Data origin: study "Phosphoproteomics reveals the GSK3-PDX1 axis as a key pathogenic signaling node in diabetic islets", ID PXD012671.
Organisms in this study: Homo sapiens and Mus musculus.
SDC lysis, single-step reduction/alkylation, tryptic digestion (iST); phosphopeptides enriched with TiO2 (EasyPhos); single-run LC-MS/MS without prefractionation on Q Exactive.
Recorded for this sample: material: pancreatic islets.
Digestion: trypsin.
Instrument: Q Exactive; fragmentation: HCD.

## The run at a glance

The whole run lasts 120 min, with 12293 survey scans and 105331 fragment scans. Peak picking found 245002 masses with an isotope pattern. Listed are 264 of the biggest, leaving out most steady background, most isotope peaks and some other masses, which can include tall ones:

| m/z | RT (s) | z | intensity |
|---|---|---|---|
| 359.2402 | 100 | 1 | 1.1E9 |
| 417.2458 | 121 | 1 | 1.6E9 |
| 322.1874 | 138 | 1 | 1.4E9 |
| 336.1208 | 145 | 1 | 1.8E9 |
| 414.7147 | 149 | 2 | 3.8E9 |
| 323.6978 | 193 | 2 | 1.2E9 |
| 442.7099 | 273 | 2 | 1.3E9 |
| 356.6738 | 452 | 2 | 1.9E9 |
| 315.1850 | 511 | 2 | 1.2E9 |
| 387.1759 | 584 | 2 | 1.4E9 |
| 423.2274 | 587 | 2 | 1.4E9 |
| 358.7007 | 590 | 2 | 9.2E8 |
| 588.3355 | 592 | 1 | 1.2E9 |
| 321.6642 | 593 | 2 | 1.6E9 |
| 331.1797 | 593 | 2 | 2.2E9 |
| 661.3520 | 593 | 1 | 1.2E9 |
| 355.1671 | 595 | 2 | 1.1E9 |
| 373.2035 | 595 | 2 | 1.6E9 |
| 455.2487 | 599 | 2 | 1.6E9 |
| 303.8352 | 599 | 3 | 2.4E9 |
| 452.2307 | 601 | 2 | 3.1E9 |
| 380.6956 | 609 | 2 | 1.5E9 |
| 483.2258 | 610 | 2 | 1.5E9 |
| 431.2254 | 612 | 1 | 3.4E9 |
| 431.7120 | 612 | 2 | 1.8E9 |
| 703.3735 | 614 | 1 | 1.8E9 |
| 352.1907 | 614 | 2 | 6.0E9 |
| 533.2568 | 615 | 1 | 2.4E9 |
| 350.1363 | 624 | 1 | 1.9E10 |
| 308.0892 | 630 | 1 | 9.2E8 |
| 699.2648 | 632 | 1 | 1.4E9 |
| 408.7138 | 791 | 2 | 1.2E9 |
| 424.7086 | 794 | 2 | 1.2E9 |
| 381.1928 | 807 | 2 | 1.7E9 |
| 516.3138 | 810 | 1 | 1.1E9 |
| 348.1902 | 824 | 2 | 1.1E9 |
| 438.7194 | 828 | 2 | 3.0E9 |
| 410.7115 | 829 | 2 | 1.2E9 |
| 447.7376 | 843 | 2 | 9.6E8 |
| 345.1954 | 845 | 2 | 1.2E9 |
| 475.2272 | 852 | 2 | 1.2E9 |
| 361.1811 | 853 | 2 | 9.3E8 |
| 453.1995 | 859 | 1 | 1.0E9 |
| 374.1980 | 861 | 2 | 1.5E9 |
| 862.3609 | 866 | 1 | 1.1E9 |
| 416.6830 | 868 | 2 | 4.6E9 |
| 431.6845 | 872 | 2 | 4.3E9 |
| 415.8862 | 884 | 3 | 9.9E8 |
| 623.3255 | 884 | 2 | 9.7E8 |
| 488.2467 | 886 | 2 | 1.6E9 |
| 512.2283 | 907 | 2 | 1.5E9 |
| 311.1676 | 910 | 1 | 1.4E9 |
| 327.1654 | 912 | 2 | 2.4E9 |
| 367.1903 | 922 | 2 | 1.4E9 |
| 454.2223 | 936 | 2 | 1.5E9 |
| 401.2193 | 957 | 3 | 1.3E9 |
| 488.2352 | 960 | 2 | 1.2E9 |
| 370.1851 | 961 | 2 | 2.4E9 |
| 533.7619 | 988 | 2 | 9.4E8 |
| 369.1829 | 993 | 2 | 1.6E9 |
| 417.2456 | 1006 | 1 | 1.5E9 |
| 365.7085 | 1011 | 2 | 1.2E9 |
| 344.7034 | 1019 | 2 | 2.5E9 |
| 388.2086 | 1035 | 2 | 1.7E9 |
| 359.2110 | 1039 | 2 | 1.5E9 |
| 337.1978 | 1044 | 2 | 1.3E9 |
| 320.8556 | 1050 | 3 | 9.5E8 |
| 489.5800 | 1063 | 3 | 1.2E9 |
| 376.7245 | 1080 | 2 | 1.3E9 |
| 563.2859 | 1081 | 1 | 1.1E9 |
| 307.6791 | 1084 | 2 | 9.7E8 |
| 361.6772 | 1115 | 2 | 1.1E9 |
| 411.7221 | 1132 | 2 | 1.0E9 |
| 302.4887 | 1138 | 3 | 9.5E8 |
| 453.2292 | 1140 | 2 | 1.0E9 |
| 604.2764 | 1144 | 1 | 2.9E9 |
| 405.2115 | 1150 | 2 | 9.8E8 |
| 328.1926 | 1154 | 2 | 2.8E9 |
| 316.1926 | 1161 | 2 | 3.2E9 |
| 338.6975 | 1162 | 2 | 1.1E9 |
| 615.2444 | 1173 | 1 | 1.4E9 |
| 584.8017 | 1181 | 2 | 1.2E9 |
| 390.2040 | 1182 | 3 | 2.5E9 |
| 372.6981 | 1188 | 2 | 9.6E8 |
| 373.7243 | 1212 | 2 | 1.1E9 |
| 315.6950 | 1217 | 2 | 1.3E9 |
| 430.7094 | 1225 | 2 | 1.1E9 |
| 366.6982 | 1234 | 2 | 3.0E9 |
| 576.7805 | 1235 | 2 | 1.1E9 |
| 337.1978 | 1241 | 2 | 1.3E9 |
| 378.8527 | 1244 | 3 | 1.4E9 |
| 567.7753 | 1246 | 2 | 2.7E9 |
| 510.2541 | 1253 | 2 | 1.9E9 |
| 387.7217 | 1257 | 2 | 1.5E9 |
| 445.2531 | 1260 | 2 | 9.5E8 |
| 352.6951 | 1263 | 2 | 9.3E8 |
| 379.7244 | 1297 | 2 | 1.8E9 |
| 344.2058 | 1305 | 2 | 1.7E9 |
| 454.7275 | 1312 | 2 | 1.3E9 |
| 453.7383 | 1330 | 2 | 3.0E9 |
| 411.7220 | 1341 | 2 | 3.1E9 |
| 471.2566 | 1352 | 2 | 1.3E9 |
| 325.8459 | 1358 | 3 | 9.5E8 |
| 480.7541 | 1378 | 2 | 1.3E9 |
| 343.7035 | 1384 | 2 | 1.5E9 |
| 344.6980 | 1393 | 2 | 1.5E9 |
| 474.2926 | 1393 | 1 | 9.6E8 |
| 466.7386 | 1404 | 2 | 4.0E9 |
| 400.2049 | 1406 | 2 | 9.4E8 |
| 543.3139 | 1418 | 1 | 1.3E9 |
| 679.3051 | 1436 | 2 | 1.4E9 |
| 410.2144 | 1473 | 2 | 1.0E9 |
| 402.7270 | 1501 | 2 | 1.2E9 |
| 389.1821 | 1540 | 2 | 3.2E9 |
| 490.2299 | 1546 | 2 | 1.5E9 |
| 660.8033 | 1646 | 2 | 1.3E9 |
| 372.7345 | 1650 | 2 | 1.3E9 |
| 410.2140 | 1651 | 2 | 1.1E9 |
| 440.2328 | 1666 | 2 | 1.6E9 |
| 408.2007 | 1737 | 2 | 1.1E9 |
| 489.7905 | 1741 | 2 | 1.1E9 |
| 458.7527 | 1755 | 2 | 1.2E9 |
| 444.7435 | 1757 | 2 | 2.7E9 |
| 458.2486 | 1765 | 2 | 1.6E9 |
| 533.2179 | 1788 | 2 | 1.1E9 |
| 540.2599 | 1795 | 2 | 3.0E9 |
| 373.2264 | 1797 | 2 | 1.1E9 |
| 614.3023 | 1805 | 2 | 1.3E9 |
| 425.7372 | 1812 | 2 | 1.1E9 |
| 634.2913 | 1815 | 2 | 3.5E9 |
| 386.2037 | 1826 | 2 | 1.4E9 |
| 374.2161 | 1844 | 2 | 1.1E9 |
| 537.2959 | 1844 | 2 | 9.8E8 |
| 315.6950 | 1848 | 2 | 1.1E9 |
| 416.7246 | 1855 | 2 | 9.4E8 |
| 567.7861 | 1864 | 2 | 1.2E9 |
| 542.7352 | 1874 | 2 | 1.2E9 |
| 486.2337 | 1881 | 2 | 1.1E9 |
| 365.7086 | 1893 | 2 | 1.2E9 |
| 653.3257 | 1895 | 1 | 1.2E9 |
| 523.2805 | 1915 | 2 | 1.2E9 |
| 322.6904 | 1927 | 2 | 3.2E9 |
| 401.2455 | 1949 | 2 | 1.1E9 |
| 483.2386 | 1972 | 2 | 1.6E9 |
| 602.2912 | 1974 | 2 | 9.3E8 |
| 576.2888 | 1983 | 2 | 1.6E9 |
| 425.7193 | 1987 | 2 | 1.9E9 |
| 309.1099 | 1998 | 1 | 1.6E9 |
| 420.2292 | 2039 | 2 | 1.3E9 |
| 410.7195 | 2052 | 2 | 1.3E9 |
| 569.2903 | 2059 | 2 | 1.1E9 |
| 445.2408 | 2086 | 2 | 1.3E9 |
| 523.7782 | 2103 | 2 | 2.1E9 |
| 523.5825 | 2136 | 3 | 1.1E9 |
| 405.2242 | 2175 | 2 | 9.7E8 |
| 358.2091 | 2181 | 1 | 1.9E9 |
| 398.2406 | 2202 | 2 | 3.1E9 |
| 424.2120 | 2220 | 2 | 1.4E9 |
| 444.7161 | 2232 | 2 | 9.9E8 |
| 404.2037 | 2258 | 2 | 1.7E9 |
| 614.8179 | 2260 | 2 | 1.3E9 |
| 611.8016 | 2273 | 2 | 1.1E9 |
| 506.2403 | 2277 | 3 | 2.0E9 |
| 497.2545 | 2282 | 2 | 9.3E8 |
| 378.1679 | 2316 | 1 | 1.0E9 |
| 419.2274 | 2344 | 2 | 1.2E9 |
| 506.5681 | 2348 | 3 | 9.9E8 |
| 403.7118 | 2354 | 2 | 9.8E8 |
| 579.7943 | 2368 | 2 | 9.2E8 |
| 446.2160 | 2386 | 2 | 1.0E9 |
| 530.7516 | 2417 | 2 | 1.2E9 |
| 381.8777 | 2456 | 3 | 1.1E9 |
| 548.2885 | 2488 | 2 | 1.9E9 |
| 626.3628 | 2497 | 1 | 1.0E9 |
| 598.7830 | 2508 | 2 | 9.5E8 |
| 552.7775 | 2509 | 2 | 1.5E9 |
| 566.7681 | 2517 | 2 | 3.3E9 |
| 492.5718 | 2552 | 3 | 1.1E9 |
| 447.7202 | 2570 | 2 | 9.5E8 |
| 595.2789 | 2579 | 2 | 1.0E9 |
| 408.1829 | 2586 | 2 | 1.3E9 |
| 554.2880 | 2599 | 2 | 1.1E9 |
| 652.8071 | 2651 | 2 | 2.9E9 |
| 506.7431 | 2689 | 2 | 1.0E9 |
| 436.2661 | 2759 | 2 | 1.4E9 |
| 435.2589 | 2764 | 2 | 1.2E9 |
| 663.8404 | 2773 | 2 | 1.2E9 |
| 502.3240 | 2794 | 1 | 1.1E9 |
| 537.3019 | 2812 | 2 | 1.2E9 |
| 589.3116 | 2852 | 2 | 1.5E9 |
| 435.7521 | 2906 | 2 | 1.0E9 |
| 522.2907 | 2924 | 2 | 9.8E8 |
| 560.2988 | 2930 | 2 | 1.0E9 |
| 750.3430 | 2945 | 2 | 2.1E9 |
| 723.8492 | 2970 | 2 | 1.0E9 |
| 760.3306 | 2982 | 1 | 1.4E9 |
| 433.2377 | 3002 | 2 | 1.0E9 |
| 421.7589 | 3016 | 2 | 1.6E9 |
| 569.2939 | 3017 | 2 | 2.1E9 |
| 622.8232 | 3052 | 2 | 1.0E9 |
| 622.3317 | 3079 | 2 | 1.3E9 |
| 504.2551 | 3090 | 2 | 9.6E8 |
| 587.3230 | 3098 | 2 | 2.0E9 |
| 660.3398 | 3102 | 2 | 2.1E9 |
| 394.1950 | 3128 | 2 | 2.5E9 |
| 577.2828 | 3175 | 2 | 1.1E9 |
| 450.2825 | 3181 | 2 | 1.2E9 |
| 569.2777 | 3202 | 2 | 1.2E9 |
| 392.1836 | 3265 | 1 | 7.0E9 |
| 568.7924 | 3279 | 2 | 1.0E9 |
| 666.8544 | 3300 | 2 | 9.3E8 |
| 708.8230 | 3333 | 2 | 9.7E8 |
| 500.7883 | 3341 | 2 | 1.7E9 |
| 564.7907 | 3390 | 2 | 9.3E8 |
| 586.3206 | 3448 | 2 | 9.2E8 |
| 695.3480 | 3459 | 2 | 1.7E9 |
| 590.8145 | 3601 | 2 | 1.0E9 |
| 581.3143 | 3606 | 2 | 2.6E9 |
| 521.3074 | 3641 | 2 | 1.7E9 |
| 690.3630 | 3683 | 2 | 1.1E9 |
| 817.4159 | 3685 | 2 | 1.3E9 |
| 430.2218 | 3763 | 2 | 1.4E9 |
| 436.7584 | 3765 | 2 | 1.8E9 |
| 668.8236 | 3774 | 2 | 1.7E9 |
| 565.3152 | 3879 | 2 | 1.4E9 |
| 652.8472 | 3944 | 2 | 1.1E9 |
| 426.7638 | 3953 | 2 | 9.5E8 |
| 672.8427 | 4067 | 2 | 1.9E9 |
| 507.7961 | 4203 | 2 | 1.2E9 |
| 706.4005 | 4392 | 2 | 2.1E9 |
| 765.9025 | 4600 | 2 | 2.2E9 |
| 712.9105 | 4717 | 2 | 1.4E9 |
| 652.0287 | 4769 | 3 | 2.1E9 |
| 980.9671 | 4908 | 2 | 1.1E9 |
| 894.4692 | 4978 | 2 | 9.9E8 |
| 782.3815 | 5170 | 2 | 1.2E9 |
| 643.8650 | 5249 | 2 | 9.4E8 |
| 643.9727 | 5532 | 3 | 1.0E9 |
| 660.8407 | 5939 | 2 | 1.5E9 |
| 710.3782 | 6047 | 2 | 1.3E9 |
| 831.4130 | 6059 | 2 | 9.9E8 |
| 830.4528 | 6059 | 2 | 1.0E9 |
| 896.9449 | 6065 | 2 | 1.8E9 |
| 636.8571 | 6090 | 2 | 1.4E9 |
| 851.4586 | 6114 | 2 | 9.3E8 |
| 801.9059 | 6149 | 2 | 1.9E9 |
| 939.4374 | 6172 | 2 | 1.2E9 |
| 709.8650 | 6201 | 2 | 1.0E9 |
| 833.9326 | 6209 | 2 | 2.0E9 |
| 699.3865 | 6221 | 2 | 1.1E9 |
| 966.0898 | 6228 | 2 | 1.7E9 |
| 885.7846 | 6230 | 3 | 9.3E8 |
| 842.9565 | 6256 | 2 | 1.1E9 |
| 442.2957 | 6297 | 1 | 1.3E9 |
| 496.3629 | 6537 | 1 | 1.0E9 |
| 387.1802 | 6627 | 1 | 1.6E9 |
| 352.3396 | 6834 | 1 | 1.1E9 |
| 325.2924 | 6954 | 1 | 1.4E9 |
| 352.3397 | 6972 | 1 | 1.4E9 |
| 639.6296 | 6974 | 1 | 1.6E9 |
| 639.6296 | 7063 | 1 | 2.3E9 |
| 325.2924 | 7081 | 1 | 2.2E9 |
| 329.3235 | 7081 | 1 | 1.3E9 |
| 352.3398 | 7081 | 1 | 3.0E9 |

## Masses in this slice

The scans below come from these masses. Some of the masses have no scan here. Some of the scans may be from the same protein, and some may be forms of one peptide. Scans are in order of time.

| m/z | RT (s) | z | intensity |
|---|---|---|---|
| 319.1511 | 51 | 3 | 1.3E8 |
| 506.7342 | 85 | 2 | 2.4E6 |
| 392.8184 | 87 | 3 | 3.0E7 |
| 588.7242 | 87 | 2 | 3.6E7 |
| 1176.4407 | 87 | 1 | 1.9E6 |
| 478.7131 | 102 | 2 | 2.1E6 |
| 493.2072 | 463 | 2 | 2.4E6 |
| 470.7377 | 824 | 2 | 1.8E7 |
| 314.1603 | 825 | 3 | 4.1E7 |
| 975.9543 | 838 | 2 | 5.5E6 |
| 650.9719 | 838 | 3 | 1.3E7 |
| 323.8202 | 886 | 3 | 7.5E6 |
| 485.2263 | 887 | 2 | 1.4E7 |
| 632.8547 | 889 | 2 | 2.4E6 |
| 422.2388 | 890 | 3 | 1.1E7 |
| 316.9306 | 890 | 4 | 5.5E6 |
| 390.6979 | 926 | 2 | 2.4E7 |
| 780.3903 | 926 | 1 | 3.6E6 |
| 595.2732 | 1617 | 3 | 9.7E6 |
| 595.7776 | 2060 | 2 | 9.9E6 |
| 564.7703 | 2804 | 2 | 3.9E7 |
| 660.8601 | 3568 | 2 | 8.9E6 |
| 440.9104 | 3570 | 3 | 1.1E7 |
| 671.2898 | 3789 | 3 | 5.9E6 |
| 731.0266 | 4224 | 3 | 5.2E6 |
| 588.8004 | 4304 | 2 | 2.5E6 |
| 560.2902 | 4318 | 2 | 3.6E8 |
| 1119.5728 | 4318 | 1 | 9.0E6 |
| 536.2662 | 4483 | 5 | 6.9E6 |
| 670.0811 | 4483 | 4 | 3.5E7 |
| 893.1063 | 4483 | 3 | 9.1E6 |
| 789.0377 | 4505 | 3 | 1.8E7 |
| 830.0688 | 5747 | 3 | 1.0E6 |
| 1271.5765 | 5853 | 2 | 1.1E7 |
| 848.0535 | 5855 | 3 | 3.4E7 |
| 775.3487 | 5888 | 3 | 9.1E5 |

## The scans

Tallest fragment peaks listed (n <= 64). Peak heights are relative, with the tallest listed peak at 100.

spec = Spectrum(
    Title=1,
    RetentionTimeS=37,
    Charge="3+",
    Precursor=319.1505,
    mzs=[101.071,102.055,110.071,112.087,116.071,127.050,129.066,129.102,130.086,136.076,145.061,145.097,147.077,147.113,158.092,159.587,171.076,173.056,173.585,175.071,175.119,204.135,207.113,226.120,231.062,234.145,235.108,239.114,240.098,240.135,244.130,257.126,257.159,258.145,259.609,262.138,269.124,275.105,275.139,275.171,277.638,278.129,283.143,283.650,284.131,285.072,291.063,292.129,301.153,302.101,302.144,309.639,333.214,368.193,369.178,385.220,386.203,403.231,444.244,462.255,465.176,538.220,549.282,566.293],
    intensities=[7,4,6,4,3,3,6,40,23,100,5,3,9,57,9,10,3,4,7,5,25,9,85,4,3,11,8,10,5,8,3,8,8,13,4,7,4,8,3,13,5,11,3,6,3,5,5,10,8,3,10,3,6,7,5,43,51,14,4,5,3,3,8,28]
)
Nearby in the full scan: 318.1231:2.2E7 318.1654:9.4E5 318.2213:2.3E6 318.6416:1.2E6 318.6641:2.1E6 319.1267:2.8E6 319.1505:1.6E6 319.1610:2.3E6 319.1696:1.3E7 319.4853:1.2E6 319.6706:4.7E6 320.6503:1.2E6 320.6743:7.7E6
Candidates, best first: {"HAHGDYQK": "very weak", "HAHGDQYK": "very weak"}
Labelled peaks, taking the likeliest candidate: {"immonium Y": 136.076, "y1": 147.113, "y1-H2O": 129.102, "y1-NH3": 130.086, "y2-NH3": 258.145, "y2": 275.171, "y2-H2O": 257.159, "immonium Q": 101.071, "b3^2": 173.585, "immonium H": 110.071, "b5^2": 259.609}

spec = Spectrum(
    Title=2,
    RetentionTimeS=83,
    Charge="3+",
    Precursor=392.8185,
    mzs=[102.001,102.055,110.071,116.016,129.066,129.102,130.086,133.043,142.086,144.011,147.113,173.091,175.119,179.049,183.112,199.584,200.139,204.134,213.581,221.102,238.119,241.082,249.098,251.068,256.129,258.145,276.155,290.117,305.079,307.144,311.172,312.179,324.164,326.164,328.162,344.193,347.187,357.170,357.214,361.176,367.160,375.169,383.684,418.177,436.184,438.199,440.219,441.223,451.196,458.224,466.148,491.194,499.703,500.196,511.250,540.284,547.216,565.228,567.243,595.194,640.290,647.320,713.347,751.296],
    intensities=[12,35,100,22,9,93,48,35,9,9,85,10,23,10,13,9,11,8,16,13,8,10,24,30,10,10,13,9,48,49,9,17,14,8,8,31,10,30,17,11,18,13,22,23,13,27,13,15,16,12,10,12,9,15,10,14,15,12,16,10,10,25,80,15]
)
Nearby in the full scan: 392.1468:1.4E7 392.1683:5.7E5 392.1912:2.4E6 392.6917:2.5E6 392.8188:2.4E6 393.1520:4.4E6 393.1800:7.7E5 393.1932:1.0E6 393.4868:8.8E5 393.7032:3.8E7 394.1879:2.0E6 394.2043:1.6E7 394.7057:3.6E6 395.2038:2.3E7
Candidates, best first: {"C[+57.0215]QHGEEEC[+57.0215]K": "very strong"}
Source protein: Gamma-interferon-inducible lysosomal thiol reductase (IFI30, P13284)
Labelled peaks: {"immonium H": 110.071, "y1-H2O": 129.102, "y1": 147.113, "y2": 307.144, "y1-NH3": 130.086, "immonium E": 102.055, "a1": 133.043, "y3-H2O": 418.177, "b3^2": 213.581, "y4-H2O": 547.216, "y6": 751.296, "y8-NH3^2": 500.196, "y3": 436.184, "y4": 565.228, "b4-NH3": 466.148, "b5-NH3": 595.194, "y8-H2O^2": 499.703, "y2-NH3": 290.117}

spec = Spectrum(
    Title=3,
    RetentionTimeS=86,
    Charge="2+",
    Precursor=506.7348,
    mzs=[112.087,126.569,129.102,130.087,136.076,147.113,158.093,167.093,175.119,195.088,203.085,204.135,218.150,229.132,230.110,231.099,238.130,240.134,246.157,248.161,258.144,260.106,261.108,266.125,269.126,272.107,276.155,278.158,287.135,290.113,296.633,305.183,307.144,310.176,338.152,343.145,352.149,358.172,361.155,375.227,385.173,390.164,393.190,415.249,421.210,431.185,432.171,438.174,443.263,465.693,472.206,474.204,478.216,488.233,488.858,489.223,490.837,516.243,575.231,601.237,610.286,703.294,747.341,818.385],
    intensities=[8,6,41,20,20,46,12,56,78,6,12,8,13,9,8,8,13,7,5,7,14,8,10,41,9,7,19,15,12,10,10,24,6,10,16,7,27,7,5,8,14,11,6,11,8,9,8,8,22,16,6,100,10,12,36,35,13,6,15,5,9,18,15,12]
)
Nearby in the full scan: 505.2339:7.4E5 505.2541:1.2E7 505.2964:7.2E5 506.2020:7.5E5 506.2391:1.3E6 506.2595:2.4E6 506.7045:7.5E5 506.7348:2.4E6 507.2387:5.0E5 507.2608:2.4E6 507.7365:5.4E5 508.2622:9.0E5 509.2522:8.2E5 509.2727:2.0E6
Candidates, best first: {"H[+57.0215]AHGDQYK": "weak", "[+57.0215]-HAHGDQYK": "weak"}
Source protein: Isocitrate dehydrogenase [NADP], mitochondrial (IDH2, P48735)
Labelled peaks, taking the likeliest candidate: {"a1": 167.093, "y1": 147.113, "b2": 266.125, "y1-H2O": 129.102, "b6^2": 352.149, "immonium Y": 136.076, "y1-NH3": 130.087, "b6": 703.294, "b5": 575.231, "y6": 747.341, "b3-H2O": 385.173, "a2": 238.130, "y7": 818.385, "y2": 310.176, "y5": 610.286, "y3-NH3": 421.210, "internal HGDQ": 438.174, "b6-H2O^2": 343.145}

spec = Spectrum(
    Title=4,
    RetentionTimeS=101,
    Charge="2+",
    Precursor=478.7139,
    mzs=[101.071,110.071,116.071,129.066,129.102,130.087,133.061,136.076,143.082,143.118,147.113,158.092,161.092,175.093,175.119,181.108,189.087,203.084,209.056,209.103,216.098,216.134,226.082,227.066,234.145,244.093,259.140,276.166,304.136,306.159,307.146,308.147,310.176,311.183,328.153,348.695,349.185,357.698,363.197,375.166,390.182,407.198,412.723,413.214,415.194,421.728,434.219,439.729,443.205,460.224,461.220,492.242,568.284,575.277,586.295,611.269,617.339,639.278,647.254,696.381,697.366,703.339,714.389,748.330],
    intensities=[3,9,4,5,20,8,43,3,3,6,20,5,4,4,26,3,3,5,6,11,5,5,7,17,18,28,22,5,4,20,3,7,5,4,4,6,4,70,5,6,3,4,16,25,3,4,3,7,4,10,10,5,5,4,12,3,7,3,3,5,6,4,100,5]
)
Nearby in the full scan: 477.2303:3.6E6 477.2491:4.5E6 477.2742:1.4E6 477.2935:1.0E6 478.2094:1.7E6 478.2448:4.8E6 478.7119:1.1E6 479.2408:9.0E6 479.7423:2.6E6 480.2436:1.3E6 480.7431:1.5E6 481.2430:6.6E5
Candidates, best first: {"HAHGDQ[+0.9840]YK": "weak"}
Source protein: Isocitrate dehydrogenase [NADP], mitochondrial (IDH2, P48735), if the peptide is right
Labelled peaks: {"y1-H2O": 129.102, "y1": 147.113, "b2": 209.103, "immonium H": 110.071, "y1-NH3": 130.087, "y6": 748.330, "y2": 310.176, "b3-H2O": 328.153, "a2": 181.108, "b6": 647.254, "immonium Y": 136.076, "y5": 611.269}

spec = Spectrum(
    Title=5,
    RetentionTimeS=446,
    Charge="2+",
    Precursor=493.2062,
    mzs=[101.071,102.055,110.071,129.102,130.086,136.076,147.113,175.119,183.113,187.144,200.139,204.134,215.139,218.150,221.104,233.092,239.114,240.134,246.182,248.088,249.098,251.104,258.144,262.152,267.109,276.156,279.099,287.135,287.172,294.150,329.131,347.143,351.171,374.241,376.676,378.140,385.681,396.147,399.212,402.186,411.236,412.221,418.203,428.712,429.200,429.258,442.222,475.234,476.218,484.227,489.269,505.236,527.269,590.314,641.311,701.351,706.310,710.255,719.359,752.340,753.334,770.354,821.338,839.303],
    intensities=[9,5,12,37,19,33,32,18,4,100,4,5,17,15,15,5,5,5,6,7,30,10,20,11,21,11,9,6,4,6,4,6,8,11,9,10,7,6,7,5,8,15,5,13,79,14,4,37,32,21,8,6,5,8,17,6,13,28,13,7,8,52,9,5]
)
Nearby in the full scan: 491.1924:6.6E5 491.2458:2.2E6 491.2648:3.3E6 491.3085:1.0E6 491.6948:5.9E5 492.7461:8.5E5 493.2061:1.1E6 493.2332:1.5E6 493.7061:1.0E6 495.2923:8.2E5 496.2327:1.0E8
Candidates, best first: {"C[+57.0215]RDYDEK": "weak"}
Source protein: RNA-binding protein 26 (RBM26, Q5T8P6), if the peptide is right
Labelled peaks: {"y1-H2O": 129.102, "immonium Y": 136.076, "y1": 147.113, "b5": 710.255, "y2-H2O": 258.144, "y1-NH3": 130.086, "y2": 276.156, "b6": 839.303, "immonium E": 102.055}
Likely also present: YDSNSGGER (2+, m/z 492.70): y1 175.119, b2 279.099, y4 418.203, y5 505.236, y7 706.310, y8 821.338

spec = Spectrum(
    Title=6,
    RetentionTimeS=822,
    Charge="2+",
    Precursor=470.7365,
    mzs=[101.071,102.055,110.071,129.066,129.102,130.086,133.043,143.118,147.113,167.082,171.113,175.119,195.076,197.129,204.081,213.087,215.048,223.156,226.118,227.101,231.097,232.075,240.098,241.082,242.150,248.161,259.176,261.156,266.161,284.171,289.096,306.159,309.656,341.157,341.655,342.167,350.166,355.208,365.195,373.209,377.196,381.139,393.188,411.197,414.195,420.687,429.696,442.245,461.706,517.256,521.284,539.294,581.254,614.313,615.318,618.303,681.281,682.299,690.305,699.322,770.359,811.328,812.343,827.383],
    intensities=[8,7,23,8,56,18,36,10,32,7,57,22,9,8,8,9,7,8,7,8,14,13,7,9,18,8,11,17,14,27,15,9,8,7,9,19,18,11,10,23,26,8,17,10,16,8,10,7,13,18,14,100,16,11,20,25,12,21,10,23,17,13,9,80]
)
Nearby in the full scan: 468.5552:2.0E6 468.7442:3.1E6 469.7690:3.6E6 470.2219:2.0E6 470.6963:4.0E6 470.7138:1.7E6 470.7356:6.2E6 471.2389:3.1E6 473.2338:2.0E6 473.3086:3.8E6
Candidates, best first: {"IGAC[+57.0215]PSAHK": "very strong"}
Source protein: Prosaposin (PSAP, P07602)
Labelled peaks: {"y5": 539.294, "y8": 827.383, "b2": 171.113, "y1-H2O": 129.102, "immonium C(cam)": 133.043, "y1": 147.113, "y2": 284.171, "immonium H": 110.071, "y6": 699.322, "y6-NH3": 682.299, "b3": 242.150, "y1-NH3": 130.086, "y6^2": 350.166, "y7": 770.359, "internal PSAH": 393.188, "y8^2": 414.195, "internal GAC[+57.0215]": 289.096, "y5-H2O": 521.284, "y2-H2O": 266.161, "internal AC[+57.0215]": 232.075, "y3": 355.208, "a2": 143.118, "y6-NH3^2": 341.655, "internal GA": 129.066, "internal AC[+57.0215]-CO": 204.081, "internal GA-CO": 101.071, "y4": 442.245, "y6-H2O^2": 341.157}

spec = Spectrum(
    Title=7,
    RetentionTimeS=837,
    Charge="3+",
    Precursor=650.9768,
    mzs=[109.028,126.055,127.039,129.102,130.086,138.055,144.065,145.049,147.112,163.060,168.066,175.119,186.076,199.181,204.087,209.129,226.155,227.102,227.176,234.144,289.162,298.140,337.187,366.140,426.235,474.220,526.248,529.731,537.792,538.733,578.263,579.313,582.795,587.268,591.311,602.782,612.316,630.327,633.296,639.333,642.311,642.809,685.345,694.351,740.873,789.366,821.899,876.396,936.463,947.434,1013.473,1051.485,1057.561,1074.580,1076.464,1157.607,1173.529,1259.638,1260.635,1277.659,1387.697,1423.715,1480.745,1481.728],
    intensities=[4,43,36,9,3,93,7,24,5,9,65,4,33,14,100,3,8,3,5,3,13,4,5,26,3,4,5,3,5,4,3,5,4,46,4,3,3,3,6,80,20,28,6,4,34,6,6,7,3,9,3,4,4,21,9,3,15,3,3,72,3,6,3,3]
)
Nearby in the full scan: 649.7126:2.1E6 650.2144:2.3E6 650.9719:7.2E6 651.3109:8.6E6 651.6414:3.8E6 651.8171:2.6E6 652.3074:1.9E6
Candidates, best first: {"LIDNNKTEK plus an N-glycan near 876 Da; its composition is open": "strong"}
Source protein: Prosaposin (PSAP, P07602)
Labelled peaks: {"oxonium HexNAc": 204.087, "oxonium HexNAc fragment": 138.055, "Y1^2": 639.333, "Y1": 1277.659, "oxonium HexNAc-2H2O": 168.066, "Y2^2": 740.873, "oxonium HexNAc-H2O": 186.076, "oxonium HexHexNAc": 366.140, "Y0": 1074.580, "a2": 199.181, "y1-H2O": 129.102, "oxonium HexNAc fragment": 144.065, "Y3^2": 821.899, "Y1+Fuc": 1423.715, "Y0^2": 537.792, "b2": 227.176, "y1": 147.112, "Y2": 1480.745, "y1-NH3": 130.086}

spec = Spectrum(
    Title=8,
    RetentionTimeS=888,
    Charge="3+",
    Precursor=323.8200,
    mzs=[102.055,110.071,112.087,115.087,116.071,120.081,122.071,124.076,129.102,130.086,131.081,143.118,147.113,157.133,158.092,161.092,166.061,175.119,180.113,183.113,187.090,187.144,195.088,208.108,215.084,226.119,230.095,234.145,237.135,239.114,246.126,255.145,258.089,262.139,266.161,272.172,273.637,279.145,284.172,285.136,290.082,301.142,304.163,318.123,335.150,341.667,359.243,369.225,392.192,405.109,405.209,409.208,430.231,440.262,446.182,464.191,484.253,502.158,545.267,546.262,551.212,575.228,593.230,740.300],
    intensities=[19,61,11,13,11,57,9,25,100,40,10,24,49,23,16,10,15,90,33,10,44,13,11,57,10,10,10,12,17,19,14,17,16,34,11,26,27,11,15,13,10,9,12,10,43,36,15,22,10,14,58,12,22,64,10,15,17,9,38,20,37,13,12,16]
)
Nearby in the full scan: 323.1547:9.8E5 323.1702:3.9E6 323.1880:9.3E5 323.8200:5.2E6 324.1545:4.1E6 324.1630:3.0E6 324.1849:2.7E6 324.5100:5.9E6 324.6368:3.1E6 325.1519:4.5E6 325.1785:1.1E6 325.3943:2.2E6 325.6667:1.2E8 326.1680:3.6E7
Candidates, best first: {"TKFEEC[+57.0215]R": "very strong"}
Source protein: Ran-specific GTPase-activating protein (RANBP1, P43487)
Labelled peaks: {"y1": 175.119, "immonium F": 120.081, "y2": 335.150, "immonium E": 102.055, "y5": 740.300, "y1-NH3": 158.092, "y3": 464.191, "y4-H2O": 575.228, "y4": 593.230, "immonium R-NH3": 112.087, "y3-H2O": 446.182, "y2-NH3": 318.123}

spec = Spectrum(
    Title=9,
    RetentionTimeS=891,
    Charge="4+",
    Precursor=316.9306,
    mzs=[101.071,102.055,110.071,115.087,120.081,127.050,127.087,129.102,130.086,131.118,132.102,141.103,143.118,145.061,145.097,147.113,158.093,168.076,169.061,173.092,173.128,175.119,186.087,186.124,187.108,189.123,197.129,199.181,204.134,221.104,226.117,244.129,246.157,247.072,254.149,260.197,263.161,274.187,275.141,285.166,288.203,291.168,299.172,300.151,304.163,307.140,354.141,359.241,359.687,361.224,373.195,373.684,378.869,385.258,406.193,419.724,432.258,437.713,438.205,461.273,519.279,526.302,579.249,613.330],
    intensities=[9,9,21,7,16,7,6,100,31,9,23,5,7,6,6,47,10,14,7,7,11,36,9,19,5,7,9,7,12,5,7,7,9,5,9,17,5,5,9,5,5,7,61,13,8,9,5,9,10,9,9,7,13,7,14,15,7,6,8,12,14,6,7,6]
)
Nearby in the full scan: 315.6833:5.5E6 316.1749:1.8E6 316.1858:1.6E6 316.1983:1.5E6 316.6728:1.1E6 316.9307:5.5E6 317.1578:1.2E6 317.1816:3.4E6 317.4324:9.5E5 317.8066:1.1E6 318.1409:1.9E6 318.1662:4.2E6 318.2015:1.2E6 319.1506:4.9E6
Candidates, best first: {"LQGKPQSHELK": "very strong"}
Source protein: NudC domain-containing protein 3 (NUDCD3, Q8IVD9)
Labelled peaks: {"y1-H2O": 129.102, "b3": 299.172, "y1": 147.113, "y1-NH3": 130.086, "immonium H": 110.071, "y2": 260.197, "y7^2": 419.724, "b5-NH3^2": 254.149, "immonium E": 102.055, "immonium Q": 101.071, "internal PQSHE": 579.249, "y5": 613.330, "y4": 526.302, "internal SHE": 354.141}

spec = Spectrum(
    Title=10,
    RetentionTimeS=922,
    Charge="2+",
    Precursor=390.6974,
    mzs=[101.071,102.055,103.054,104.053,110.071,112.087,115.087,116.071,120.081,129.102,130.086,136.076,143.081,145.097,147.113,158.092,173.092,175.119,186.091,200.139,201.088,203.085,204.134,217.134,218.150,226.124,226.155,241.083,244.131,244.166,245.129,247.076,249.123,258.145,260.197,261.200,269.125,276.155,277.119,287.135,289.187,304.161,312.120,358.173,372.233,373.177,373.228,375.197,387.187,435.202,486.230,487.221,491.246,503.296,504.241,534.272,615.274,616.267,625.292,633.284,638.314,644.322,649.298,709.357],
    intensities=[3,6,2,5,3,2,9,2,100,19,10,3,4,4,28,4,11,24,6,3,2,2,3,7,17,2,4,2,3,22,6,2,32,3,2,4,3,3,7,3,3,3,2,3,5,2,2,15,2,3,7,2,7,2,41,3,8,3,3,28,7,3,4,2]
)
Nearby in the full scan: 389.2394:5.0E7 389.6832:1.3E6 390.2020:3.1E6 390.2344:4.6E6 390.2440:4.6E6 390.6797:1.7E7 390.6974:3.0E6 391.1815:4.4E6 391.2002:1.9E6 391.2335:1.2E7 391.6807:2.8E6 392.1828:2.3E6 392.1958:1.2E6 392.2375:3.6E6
Candidates, best first: {"AAFSQEK": "very strong"}
Source protein: STE20/SPS1-related proline-alanine-rich protein kinase (STK39, Q9UEW8)
Labelled peaks: {"immonium F": 120.081, "y1": 147.113, "y1-H2O": 129.102, "y1-NH3": 130.086, "a2": 115.087, "y4": 491.246, "y5": 638.314, "immonium E": 102.055, "b2": 143.081, "y2-H2O": 258.145, "y2": 276.155, "immonium Q": 101.071, "b6-H2O": 616.267, "y3-NH3": 387.187, "y6": 709.357}

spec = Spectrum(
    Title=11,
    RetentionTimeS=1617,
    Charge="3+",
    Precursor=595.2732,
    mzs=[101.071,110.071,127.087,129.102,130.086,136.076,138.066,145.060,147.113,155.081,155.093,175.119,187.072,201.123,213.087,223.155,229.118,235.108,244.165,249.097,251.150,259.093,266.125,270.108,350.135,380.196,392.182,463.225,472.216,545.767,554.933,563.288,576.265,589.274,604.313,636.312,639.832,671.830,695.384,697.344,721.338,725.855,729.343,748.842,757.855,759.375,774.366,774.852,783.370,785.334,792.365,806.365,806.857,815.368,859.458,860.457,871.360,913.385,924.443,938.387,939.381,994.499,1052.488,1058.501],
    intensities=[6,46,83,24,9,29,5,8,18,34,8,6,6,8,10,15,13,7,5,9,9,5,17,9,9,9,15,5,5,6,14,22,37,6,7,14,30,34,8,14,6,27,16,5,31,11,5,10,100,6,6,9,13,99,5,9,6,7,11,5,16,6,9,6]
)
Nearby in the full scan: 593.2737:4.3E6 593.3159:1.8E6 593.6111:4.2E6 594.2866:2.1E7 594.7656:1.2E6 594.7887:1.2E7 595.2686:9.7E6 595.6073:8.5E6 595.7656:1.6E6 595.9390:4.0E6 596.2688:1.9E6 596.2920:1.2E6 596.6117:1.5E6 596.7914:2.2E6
Candidates, best first: no reliable match

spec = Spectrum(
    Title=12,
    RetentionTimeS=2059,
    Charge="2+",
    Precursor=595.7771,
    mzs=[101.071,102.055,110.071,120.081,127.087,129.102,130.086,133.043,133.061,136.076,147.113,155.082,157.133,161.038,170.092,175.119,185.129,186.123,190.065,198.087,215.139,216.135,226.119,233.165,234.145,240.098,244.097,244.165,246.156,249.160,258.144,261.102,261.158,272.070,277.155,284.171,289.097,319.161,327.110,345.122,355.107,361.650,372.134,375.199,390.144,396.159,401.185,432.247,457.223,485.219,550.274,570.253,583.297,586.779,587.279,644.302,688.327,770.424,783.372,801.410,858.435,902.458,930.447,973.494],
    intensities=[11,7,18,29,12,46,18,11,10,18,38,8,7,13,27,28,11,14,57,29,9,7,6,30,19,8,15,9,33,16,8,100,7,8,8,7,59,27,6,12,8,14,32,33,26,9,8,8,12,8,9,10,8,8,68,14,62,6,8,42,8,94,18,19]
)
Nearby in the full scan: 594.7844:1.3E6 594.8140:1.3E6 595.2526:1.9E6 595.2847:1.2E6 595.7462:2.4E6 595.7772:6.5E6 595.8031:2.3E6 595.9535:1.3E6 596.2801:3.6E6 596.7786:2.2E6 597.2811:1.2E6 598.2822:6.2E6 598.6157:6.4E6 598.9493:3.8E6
Candidates, best first: {"[+57.0215]-C[+57.0215]ATITPDEAR": "moderate"}
Source protein: Isocitrate dehydrogenase [NADP], mitochondrial (IDH2, P48735), if the peptide is right
Labelled peaks: {"a2": 261.102, "y8": 902.458, "y5": 587.279, "y6": 688.327, "b2": 289.097, "a1": 190.065, "y7": 801.410, "y2": 246.156, "y3": 375.199, "b3-H2O": 372.134, "y1": 175.119, "b3": 390.144, "y9": 973.494, "immonium C(cam)": 133.043, "y5-NH3": 570.253, "internal TI": 215.139, "b4-H2O": 485.219, "immonium E": 102.055}

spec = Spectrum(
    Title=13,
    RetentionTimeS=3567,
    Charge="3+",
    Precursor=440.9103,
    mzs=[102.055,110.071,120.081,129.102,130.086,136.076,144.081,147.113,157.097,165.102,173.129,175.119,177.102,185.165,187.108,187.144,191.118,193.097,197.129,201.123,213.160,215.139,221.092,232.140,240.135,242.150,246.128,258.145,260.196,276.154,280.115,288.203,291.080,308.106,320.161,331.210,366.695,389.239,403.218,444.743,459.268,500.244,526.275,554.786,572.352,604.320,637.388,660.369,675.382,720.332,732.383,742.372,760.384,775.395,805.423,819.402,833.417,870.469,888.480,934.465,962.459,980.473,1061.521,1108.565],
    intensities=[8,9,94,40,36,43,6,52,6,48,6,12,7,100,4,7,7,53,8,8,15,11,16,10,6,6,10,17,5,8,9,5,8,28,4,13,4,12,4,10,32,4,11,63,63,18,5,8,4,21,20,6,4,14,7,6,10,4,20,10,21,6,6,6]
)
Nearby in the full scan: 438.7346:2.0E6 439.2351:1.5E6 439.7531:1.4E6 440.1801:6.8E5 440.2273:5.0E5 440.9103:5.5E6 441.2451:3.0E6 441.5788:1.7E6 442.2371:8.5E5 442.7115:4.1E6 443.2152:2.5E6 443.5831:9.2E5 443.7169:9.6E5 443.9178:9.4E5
Candidates, best first: {"LVGYLDRN[+0.9840]LEK": "very strong"}
Source protein: Prosaposin (PSAP, P07602)
Labelled peaks: {"a2": 185.165, "y9^2": 554.786, "y1": 147.113, "immonium Y": 136.076, "y1-H2O": 129.102, "y1-NH3": 130.086, "y7": 888.480, "y10^2": 604.320, "y2-H2O": 258.145, "b2": 213.160, "y6": 775.395, "y3": 389.239, "y8^2": 526.275, "y7^2": 444.743, "immonium E": 102.055, "y2": 276.154, "y5": 660.369, "y9": 1108.565, "y10^3": 403.218, "internal VGY": 320.161, "internal LDRN[+0.9840]": 500.244, "y7-H2O": 870.469}

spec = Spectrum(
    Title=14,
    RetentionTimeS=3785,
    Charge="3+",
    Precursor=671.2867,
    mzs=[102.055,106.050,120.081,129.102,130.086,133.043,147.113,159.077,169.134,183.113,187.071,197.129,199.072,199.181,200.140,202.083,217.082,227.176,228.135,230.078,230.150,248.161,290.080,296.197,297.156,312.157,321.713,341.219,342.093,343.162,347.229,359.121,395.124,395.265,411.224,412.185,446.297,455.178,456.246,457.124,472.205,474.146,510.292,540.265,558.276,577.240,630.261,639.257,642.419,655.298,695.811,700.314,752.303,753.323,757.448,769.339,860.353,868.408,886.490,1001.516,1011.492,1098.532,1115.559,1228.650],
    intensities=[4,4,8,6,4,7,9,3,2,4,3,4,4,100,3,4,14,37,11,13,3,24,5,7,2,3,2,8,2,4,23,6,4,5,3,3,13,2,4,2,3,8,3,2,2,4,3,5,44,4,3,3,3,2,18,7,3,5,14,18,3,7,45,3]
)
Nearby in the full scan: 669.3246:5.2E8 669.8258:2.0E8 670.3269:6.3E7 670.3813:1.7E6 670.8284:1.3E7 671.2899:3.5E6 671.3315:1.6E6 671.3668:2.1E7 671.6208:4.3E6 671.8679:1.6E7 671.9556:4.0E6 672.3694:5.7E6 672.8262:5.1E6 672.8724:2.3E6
Candidates, best first: {"GEM[+15.9949]SRPGEVC[+57.0215]SALNLC[+57.0215]ES": "weak", "GEMSRP[+15.9949]GEVC[+57.0215]SALNLC[+57.0215]ES": "very weak"}
Source protein: Prosaposin (PSAP, P07602), if the peptide is right
Labelled peaks, taking the likeliest candidate: {"y2-H2O": 217.082, "immonium C(cam)": 133.043, "b12^2": 639.257, "y1": 106.050, "immonium E": 102.055, "b5": 577.240, "y3": 395.124, "b12-H2O^2": 630.261, "b8": 860.353, "b13^2": 695.811, "b2": 187.071, "a2": 159.077}

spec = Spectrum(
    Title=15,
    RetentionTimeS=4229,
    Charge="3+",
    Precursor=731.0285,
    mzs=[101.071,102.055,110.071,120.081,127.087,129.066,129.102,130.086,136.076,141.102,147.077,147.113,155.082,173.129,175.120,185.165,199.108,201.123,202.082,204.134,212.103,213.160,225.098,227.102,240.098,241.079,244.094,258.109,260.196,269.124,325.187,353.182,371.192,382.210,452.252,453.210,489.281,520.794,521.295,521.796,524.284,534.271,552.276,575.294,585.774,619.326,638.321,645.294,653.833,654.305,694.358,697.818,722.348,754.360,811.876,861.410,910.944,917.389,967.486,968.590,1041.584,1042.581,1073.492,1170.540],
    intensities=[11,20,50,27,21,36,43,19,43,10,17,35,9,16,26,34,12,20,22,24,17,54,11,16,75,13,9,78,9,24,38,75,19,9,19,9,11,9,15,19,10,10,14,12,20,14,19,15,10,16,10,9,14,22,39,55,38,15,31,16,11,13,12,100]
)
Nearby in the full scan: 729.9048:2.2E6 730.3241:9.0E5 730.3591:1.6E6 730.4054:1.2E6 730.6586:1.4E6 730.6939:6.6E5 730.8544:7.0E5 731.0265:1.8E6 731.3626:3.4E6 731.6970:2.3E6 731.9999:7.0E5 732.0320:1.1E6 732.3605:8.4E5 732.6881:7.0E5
Candidates, best first: unknown

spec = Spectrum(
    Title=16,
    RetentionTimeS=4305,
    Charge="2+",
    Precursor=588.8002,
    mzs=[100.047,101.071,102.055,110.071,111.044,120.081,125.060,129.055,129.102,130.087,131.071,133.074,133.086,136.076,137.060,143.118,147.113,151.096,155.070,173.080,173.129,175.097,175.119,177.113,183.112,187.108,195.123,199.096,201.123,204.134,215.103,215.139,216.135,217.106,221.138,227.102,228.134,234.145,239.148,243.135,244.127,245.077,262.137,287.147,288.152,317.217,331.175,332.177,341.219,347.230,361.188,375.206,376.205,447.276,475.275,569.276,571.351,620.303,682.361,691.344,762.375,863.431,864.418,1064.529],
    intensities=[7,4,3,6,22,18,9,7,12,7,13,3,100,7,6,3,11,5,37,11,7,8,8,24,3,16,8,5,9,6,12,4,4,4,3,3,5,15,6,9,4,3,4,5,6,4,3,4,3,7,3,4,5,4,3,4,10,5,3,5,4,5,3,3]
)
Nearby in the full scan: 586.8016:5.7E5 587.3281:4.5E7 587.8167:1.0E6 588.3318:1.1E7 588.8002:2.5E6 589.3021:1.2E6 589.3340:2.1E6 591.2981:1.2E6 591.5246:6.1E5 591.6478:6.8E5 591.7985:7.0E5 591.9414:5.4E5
Candidates, best first: {"DVVTAAGDM[+57.0215]LK": "very weak", "DVVTAAGD[+57.0215]MLK": "very weak"}
Source protein: Prosaposin (PSAP, P07602), if the peptide is right
Labelled peaks, taking the likeliest candidate: {"a2": 187.108, "y1-H2O": 129.102, "b2": 215.103, "y1": 147.113, "y1-NH3": 130.087, "y6": 691.344, "y8": 863.431, "y5": 620.303, "y7": 762.375}

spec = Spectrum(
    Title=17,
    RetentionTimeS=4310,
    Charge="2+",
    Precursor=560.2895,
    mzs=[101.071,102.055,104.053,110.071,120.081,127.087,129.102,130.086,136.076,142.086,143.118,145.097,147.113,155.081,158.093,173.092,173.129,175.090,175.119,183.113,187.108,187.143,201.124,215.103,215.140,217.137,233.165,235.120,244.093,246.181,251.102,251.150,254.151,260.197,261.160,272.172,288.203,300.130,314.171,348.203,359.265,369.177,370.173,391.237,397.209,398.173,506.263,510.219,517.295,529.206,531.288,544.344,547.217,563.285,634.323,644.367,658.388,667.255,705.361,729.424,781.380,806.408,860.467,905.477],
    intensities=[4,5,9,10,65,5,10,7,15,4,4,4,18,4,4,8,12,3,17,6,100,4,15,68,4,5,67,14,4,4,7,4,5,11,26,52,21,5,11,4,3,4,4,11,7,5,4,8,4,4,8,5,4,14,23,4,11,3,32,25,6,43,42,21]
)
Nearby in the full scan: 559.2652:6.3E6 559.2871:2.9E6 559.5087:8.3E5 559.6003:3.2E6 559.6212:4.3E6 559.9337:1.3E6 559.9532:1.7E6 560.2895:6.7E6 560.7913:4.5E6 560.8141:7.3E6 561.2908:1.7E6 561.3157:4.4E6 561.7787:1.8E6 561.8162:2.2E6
Candidates, best first: {"DVVTAAGDMLK": "very strong"}
Source protein: Prosaposin (PSAP, P07602)
Labelled peaks: {"a2": 187.108, "b2": 215.103, "y8": 806.408, "y7": 705.361, "y6": 634.323, "y9": 905.477, "y1": 147.113, "internal VT": 201.124, "y5": 563.285, "internal VT-CO": 173.129, "y3": 391.237, "y2": 260.197, "b3": 314.171, "y1-H2O": 129.102, "immonium M": 104.053, "internal TA": 173.092, "y1-NH3": 130.086, "b4-H2O": 397.209, "internal VT-H2O": 183.113, "internal TA-H2O": 155.081, "y4": 506.263, "internal AGD": 244.093, "internal TA-CO": 145.097}

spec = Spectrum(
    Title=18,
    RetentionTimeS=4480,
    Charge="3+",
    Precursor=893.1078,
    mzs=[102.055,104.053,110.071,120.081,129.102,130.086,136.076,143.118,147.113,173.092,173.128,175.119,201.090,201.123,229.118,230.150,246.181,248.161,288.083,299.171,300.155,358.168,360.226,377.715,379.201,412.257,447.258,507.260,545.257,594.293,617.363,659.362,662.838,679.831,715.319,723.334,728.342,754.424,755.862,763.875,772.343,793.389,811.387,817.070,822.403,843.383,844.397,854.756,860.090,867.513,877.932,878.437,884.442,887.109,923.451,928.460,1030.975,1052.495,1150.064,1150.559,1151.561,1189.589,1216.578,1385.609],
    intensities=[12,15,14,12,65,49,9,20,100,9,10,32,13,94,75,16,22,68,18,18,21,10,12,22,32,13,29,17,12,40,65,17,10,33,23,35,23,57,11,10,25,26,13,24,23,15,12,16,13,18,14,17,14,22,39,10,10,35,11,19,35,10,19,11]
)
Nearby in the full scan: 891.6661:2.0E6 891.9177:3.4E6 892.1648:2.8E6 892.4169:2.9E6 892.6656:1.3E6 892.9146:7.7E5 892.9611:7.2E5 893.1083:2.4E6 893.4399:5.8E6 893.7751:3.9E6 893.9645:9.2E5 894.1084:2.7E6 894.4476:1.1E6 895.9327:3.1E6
Candidates, best first: {"VCVETVESGAM[+15.9949]TKDLAGCIHGLSNVK": "strong"}
Source protein: Isocitrate dehydrogenase [NADP], mitochondrial (IDH2, P48735)
Labelled peaks: {"y1": 147.113, "y6": 617.363, "y1-H2O": 129.102, "y7": 754.424, "y1-NH3": 130.086, "y4": 447.258, "precursor-H2O^3": 887.109, "y2": 246.181, "y7^2": 377.715, "internal DLA": 300.155, "b24^2": 1216.578, "y8": 867.513, "immonium M": 104.053, "immonium H": 110.071, "y25^3": 860.090, "y3": 360.226, "immonium E": 102.055, "b20^2": 1030.975}

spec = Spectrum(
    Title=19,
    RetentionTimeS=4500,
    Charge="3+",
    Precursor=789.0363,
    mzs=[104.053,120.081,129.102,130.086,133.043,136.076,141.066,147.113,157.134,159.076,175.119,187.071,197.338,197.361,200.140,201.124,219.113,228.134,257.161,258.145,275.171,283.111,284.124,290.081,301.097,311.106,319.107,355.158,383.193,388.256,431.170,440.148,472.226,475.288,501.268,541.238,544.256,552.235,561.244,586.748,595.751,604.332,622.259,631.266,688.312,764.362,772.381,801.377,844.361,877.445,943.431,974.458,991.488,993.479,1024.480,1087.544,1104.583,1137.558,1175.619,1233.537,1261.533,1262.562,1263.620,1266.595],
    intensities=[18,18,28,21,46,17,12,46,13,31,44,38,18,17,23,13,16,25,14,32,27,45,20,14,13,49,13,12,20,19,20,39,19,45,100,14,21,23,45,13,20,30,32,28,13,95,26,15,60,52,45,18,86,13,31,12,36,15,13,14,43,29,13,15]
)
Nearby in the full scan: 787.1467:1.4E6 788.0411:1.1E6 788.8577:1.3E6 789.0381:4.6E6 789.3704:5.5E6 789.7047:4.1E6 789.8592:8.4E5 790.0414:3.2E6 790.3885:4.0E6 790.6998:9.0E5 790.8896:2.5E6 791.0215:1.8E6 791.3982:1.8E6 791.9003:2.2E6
Candidates, best first: {"GEMSRPGEVC[+57.0215]SALNLC[+57.0215]ESLQK": "very strong"}
Source protein: Prosaposin (PSAP, P07602)
Labelled peaks: {"y6": 764.362, "y8": 991.488, "b8": 844.361, "y7": 877.445, "immonium C(cam)": 133.043, "y1": 147.113, "b5": 561.244, "y4": 475.288, "b9": 943.431, "b12": 1261.533, "b2": 187.071, "y9": 1104.583, "y2-NH3": 258.145, "b12-H2O^2": 622.259, "a2": 159.076, "y5": 604.332, "y1-H2O": 129.102, "b12^2": 631.266, "y2": 275.171, "internal LN": 228.134, "b10^2": 552.235, "internal LN-CO": 200.140, "y1-NH3": 130.086, "internal PGE": 284.124, "b11^2": 595.751, "internal PGEV": 383.193, "y3": 388.256, "y8-NH3": 974.458, "immonium M": 104.053, "b15^2": 801.377, "a12": 1233.537, "y2-H2O": 257.161, "internal C[+57.0215]E": 290.081, "internal C[+57.0215]SA": 319.107, "y10": 1175.619, "b11-H2O^2": 586.748, "internal C[+57.0215]SA-H2O": 301.097, "internal SL": 201.124, "y9-NH3": 1087.544}

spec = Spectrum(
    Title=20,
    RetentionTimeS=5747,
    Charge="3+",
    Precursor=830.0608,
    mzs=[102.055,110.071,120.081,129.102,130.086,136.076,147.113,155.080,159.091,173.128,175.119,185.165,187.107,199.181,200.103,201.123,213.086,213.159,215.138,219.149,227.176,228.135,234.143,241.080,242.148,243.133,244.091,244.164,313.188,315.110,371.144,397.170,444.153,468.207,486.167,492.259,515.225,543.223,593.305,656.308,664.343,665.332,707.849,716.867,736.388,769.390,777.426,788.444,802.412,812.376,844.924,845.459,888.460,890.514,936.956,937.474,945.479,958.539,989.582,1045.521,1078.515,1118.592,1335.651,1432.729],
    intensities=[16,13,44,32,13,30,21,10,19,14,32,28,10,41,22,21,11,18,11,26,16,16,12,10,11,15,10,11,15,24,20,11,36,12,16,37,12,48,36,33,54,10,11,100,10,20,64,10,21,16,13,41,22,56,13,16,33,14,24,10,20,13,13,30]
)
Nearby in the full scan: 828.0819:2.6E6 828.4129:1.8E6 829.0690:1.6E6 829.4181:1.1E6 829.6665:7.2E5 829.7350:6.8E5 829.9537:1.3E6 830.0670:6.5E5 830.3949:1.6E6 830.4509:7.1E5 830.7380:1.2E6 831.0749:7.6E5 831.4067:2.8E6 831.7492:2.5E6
Candidates, best first: {"AQLVAGDDEEAGWTELAEQEVAR selected as M+1": "very weak", "HGSGPLPRWTPIC[+57.0215]C[+57.0215]HPQTDGSK": "very weak"}
Source protein: BLOC-2 complex member HPS6 (HPS6, Q86YV9), if the peptide is right
Labelled peaks, taking the likeliest candidate: {"y1": 175.119, "b2": 200.103, "y7": 802.412, "immonium W": 159.091, "immonium E": 102.055, "b3": 313.188}

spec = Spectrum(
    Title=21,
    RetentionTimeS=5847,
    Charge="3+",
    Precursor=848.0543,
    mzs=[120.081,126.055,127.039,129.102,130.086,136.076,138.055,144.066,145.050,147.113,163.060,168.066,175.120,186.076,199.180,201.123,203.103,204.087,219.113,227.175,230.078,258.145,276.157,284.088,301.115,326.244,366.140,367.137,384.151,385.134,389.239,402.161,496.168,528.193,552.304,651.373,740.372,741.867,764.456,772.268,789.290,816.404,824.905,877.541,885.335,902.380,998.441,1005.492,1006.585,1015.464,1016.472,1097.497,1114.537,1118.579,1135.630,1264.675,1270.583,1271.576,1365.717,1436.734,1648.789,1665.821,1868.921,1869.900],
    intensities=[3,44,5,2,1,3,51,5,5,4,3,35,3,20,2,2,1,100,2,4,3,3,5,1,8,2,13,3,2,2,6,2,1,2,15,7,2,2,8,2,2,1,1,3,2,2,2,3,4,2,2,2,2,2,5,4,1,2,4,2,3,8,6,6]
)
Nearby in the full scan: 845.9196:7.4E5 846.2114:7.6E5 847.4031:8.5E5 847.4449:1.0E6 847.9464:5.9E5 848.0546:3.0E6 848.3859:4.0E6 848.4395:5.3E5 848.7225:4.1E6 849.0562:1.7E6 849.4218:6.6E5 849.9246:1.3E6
Candidates, best first: {"DNATEEEILVYLEK, glycosylated (about 876 Da of glycan, composition uncertain)": "strong"}
Source protein: Prosaposin (PSAP, P07602)
Labelled peaks: {"oxonium HexNAc": 204.087, "oxonium HexNAc fragment": 138.055, "oxonium HexNAc-2H2O": 168.066, "oxonium HexNAc-H2O": 186.076, "y4": 552.304, "oxonium HexHexNAc": 366.140, "Y0": 1665.821, "b3": 301.115, "y6": 764.456, "y5": 651.373, "y3": 389.239, "Y1": 1868.921, "oxonium HexNAc fragment": 144.066, "y9": 1135.630, "y2": 276.157, "y10": 1264.675, "y1": 147.113, "y11": 1365.717, "internal IL": 227.175, "y8": 1006.585, "y7": 877.541, "y2-H2O": 258.145, "b2": 230.078, "immonium Y": 136.076, "y1-H2O": 129.102, "b4-H2O": 384.151, "internal IL-CO": 199.180, "b10": 1114.537, "internal ILV": 326.244, "b4-NH3": 385.134, "b8": 902.380, "b9-NH3": 998.441, "b4": 402.161, "b7-NH3": 772.268, "b10-NH3": 1097.497, "oxonium Hex2HexNAc": 528.193, "precursor^2": 1271.576, "b7": 789.290, "b9": 1015.464, "b9 iso1": 1016.472, "y1-NH3": 130.086, "b3-NH3": 284.088}

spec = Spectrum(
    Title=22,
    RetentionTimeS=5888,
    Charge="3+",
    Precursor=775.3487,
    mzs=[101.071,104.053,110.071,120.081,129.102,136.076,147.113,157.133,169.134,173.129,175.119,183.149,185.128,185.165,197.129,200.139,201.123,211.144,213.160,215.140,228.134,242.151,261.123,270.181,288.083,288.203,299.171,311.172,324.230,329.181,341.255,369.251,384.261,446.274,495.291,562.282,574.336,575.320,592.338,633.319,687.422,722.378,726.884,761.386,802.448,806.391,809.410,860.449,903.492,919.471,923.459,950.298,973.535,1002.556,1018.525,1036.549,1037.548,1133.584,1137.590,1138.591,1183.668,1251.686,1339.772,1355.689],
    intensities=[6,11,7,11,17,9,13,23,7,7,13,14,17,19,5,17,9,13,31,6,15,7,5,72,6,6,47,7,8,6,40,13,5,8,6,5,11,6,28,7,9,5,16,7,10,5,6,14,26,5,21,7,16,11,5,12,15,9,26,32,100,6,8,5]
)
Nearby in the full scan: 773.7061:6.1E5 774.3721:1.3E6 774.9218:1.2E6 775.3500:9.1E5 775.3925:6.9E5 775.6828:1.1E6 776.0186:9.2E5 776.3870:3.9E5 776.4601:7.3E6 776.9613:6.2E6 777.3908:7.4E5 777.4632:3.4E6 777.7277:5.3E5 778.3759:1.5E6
Candidates, best first: {"DNGDVCQDCIQMVTDIQTAVR": "strong"}
Source protein: Prosaposin (PSAP, P07602)
Labelled peaks: {"y8": 903.492, "y1": 175.119, "y5": 574.336, "immonium M": 104.053, "y9": 1002.556, "y7": 802.448, "y6": 687.422, "y10": 1133.584, "y4": 446.274, "b9": 950.298, "immonium Q": 101.071}

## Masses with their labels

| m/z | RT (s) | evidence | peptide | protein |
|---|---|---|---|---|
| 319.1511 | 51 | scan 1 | HAHGDYQK (only a guess) | - |
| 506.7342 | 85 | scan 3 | H[+57.0215]AHGDQYK (site uncertain) | IDH2 |
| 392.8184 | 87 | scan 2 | C[+57.0215]QHGEEEC[+57.0215]K | IFI30 |
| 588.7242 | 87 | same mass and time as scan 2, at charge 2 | C[+57.0215]QHGEEEC[+57.0215]K | IFI30 |
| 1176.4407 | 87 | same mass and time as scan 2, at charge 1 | C[+57.0215]QHGEEEC[+57.0215]K | IFI30 |
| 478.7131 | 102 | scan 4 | HAHGDQ[+0.9840]YK (uncertain) | IDH2, if the peptide is right |
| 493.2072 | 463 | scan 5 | C[+57.0215]RDYDEK (uncertain) | RBM26, if the peptide is right |
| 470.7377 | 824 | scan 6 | IGAC[+57.0215]PSAHK | PSAP |
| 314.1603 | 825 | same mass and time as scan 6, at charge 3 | IGAC[+57.0215]PSAHK | PSAP |
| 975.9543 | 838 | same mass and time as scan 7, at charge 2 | LIDNNKTEK carrying about 876 Da of N-glycan of unsettled composition | PSAP |
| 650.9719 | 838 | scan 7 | LIDNNKTEK plus an N-glycan near 876 Da; its composition is open | PSAP |
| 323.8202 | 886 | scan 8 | TKFEEC[+57.0215]R | RANBP1 |
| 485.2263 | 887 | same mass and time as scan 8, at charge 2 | TKFEEC[+57.0215]R | RANBP1 |
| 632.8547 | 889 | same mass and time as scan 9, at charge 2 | LQGKPQSHELK | NUDCD3 |
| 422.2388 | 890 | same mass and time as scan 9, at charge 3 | LQGKPQSHELK | NUDCD3 |
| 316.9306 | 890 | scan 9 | LQGKPQSHELK | NUDCD3 |
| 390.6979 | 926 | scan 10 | AAFSQEK | STK39 |
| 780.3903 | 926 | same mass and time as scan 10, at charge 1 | AAFSQEK | STK39 |
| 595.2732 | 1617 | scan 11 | unknown | - |
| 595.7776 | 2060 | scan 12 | [+57.0215]-C[+57.0215]ATITPDEAR (uncertain) | IDH2, if the peptide is right |
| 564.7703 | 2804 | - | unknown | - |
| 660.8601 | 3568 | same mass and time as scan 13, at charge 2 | LVGYLDRN[+0.9840]LEK | PSAP |
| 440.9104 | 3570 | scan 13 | LVGYLDRN[+0.9840]LEK | PSAP |
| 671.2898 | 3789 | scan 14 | GEM[+15.9949]SRPGEVC[+57.0215]SALNLC[+57.0215]ES (uncertain) | PSAP, if the peptide is right |
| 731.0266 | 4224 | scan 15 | unknown | - |
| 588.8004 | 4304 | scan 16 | DVVTAAGDM[+57.0215]LK (only a guess) | PSAP, if the peptide is right |
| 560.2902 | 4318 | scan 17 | DVVTAAGDMLK | PSAP |
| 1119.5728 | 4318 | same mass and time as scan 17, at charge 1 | DVVTAAGDMLK | PSAP |
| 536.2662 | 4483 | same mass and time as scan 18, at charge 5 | VCVETVESGAM[+15.9949]TKDLAGCIHGLSNVK | IDH2 |
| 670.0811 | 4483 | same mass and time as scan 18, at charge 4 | VCVETVESGAM[+15.9949]TKDLAGCIHGLSNVK | IDH2 |
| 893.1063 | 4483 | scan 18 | VCVETVESGAM[+15.9949]TKDLAGCIHGLSNVK | IDH2 |
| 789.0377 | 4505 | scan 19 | GEMSRPGEVC[+57.0215]SALNLC[+57.0215]ESLQK | PSAP |
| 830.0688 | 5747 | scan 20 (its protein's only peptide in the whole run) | AQLVAGDDEEAGWTELAEQEVAR selected as M+1 (only a guess) | HPS6, if the peptide is right (rests on one peptide) |
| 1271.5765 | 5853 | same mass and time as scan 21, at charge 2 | DNATEEEILVYLEK with an N-glycan of about 876 Da, composition not settled | PSAP |
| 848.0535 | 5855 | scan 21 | DNATEEEILVYLEK plus an N-glycan near 876 Da; its composition is open | PSAP |
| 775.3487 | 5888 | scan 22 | DNGDVCQDCIQMVTDIQTAVR | PSAP |

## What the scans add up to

- Scans 3 and 18: 2 peptides of Isocitrate dehydrogenase [NADP], mitochondrial (IDH2, P48735). These scans cover residues 173-180 and 401-426 of its 452 residues. Scans 4 and 12 may belong here too.
- Scans 6, 7, 13, 17, 19, 21 and 22: 7 peptides of Prosaposin (PSAP, P07602). These scans cover residues 68-92, 123-143, 193-213, 328-336, 415-425 and 479-487 of its 524 residues. Scans 14 and 16 may belong here too.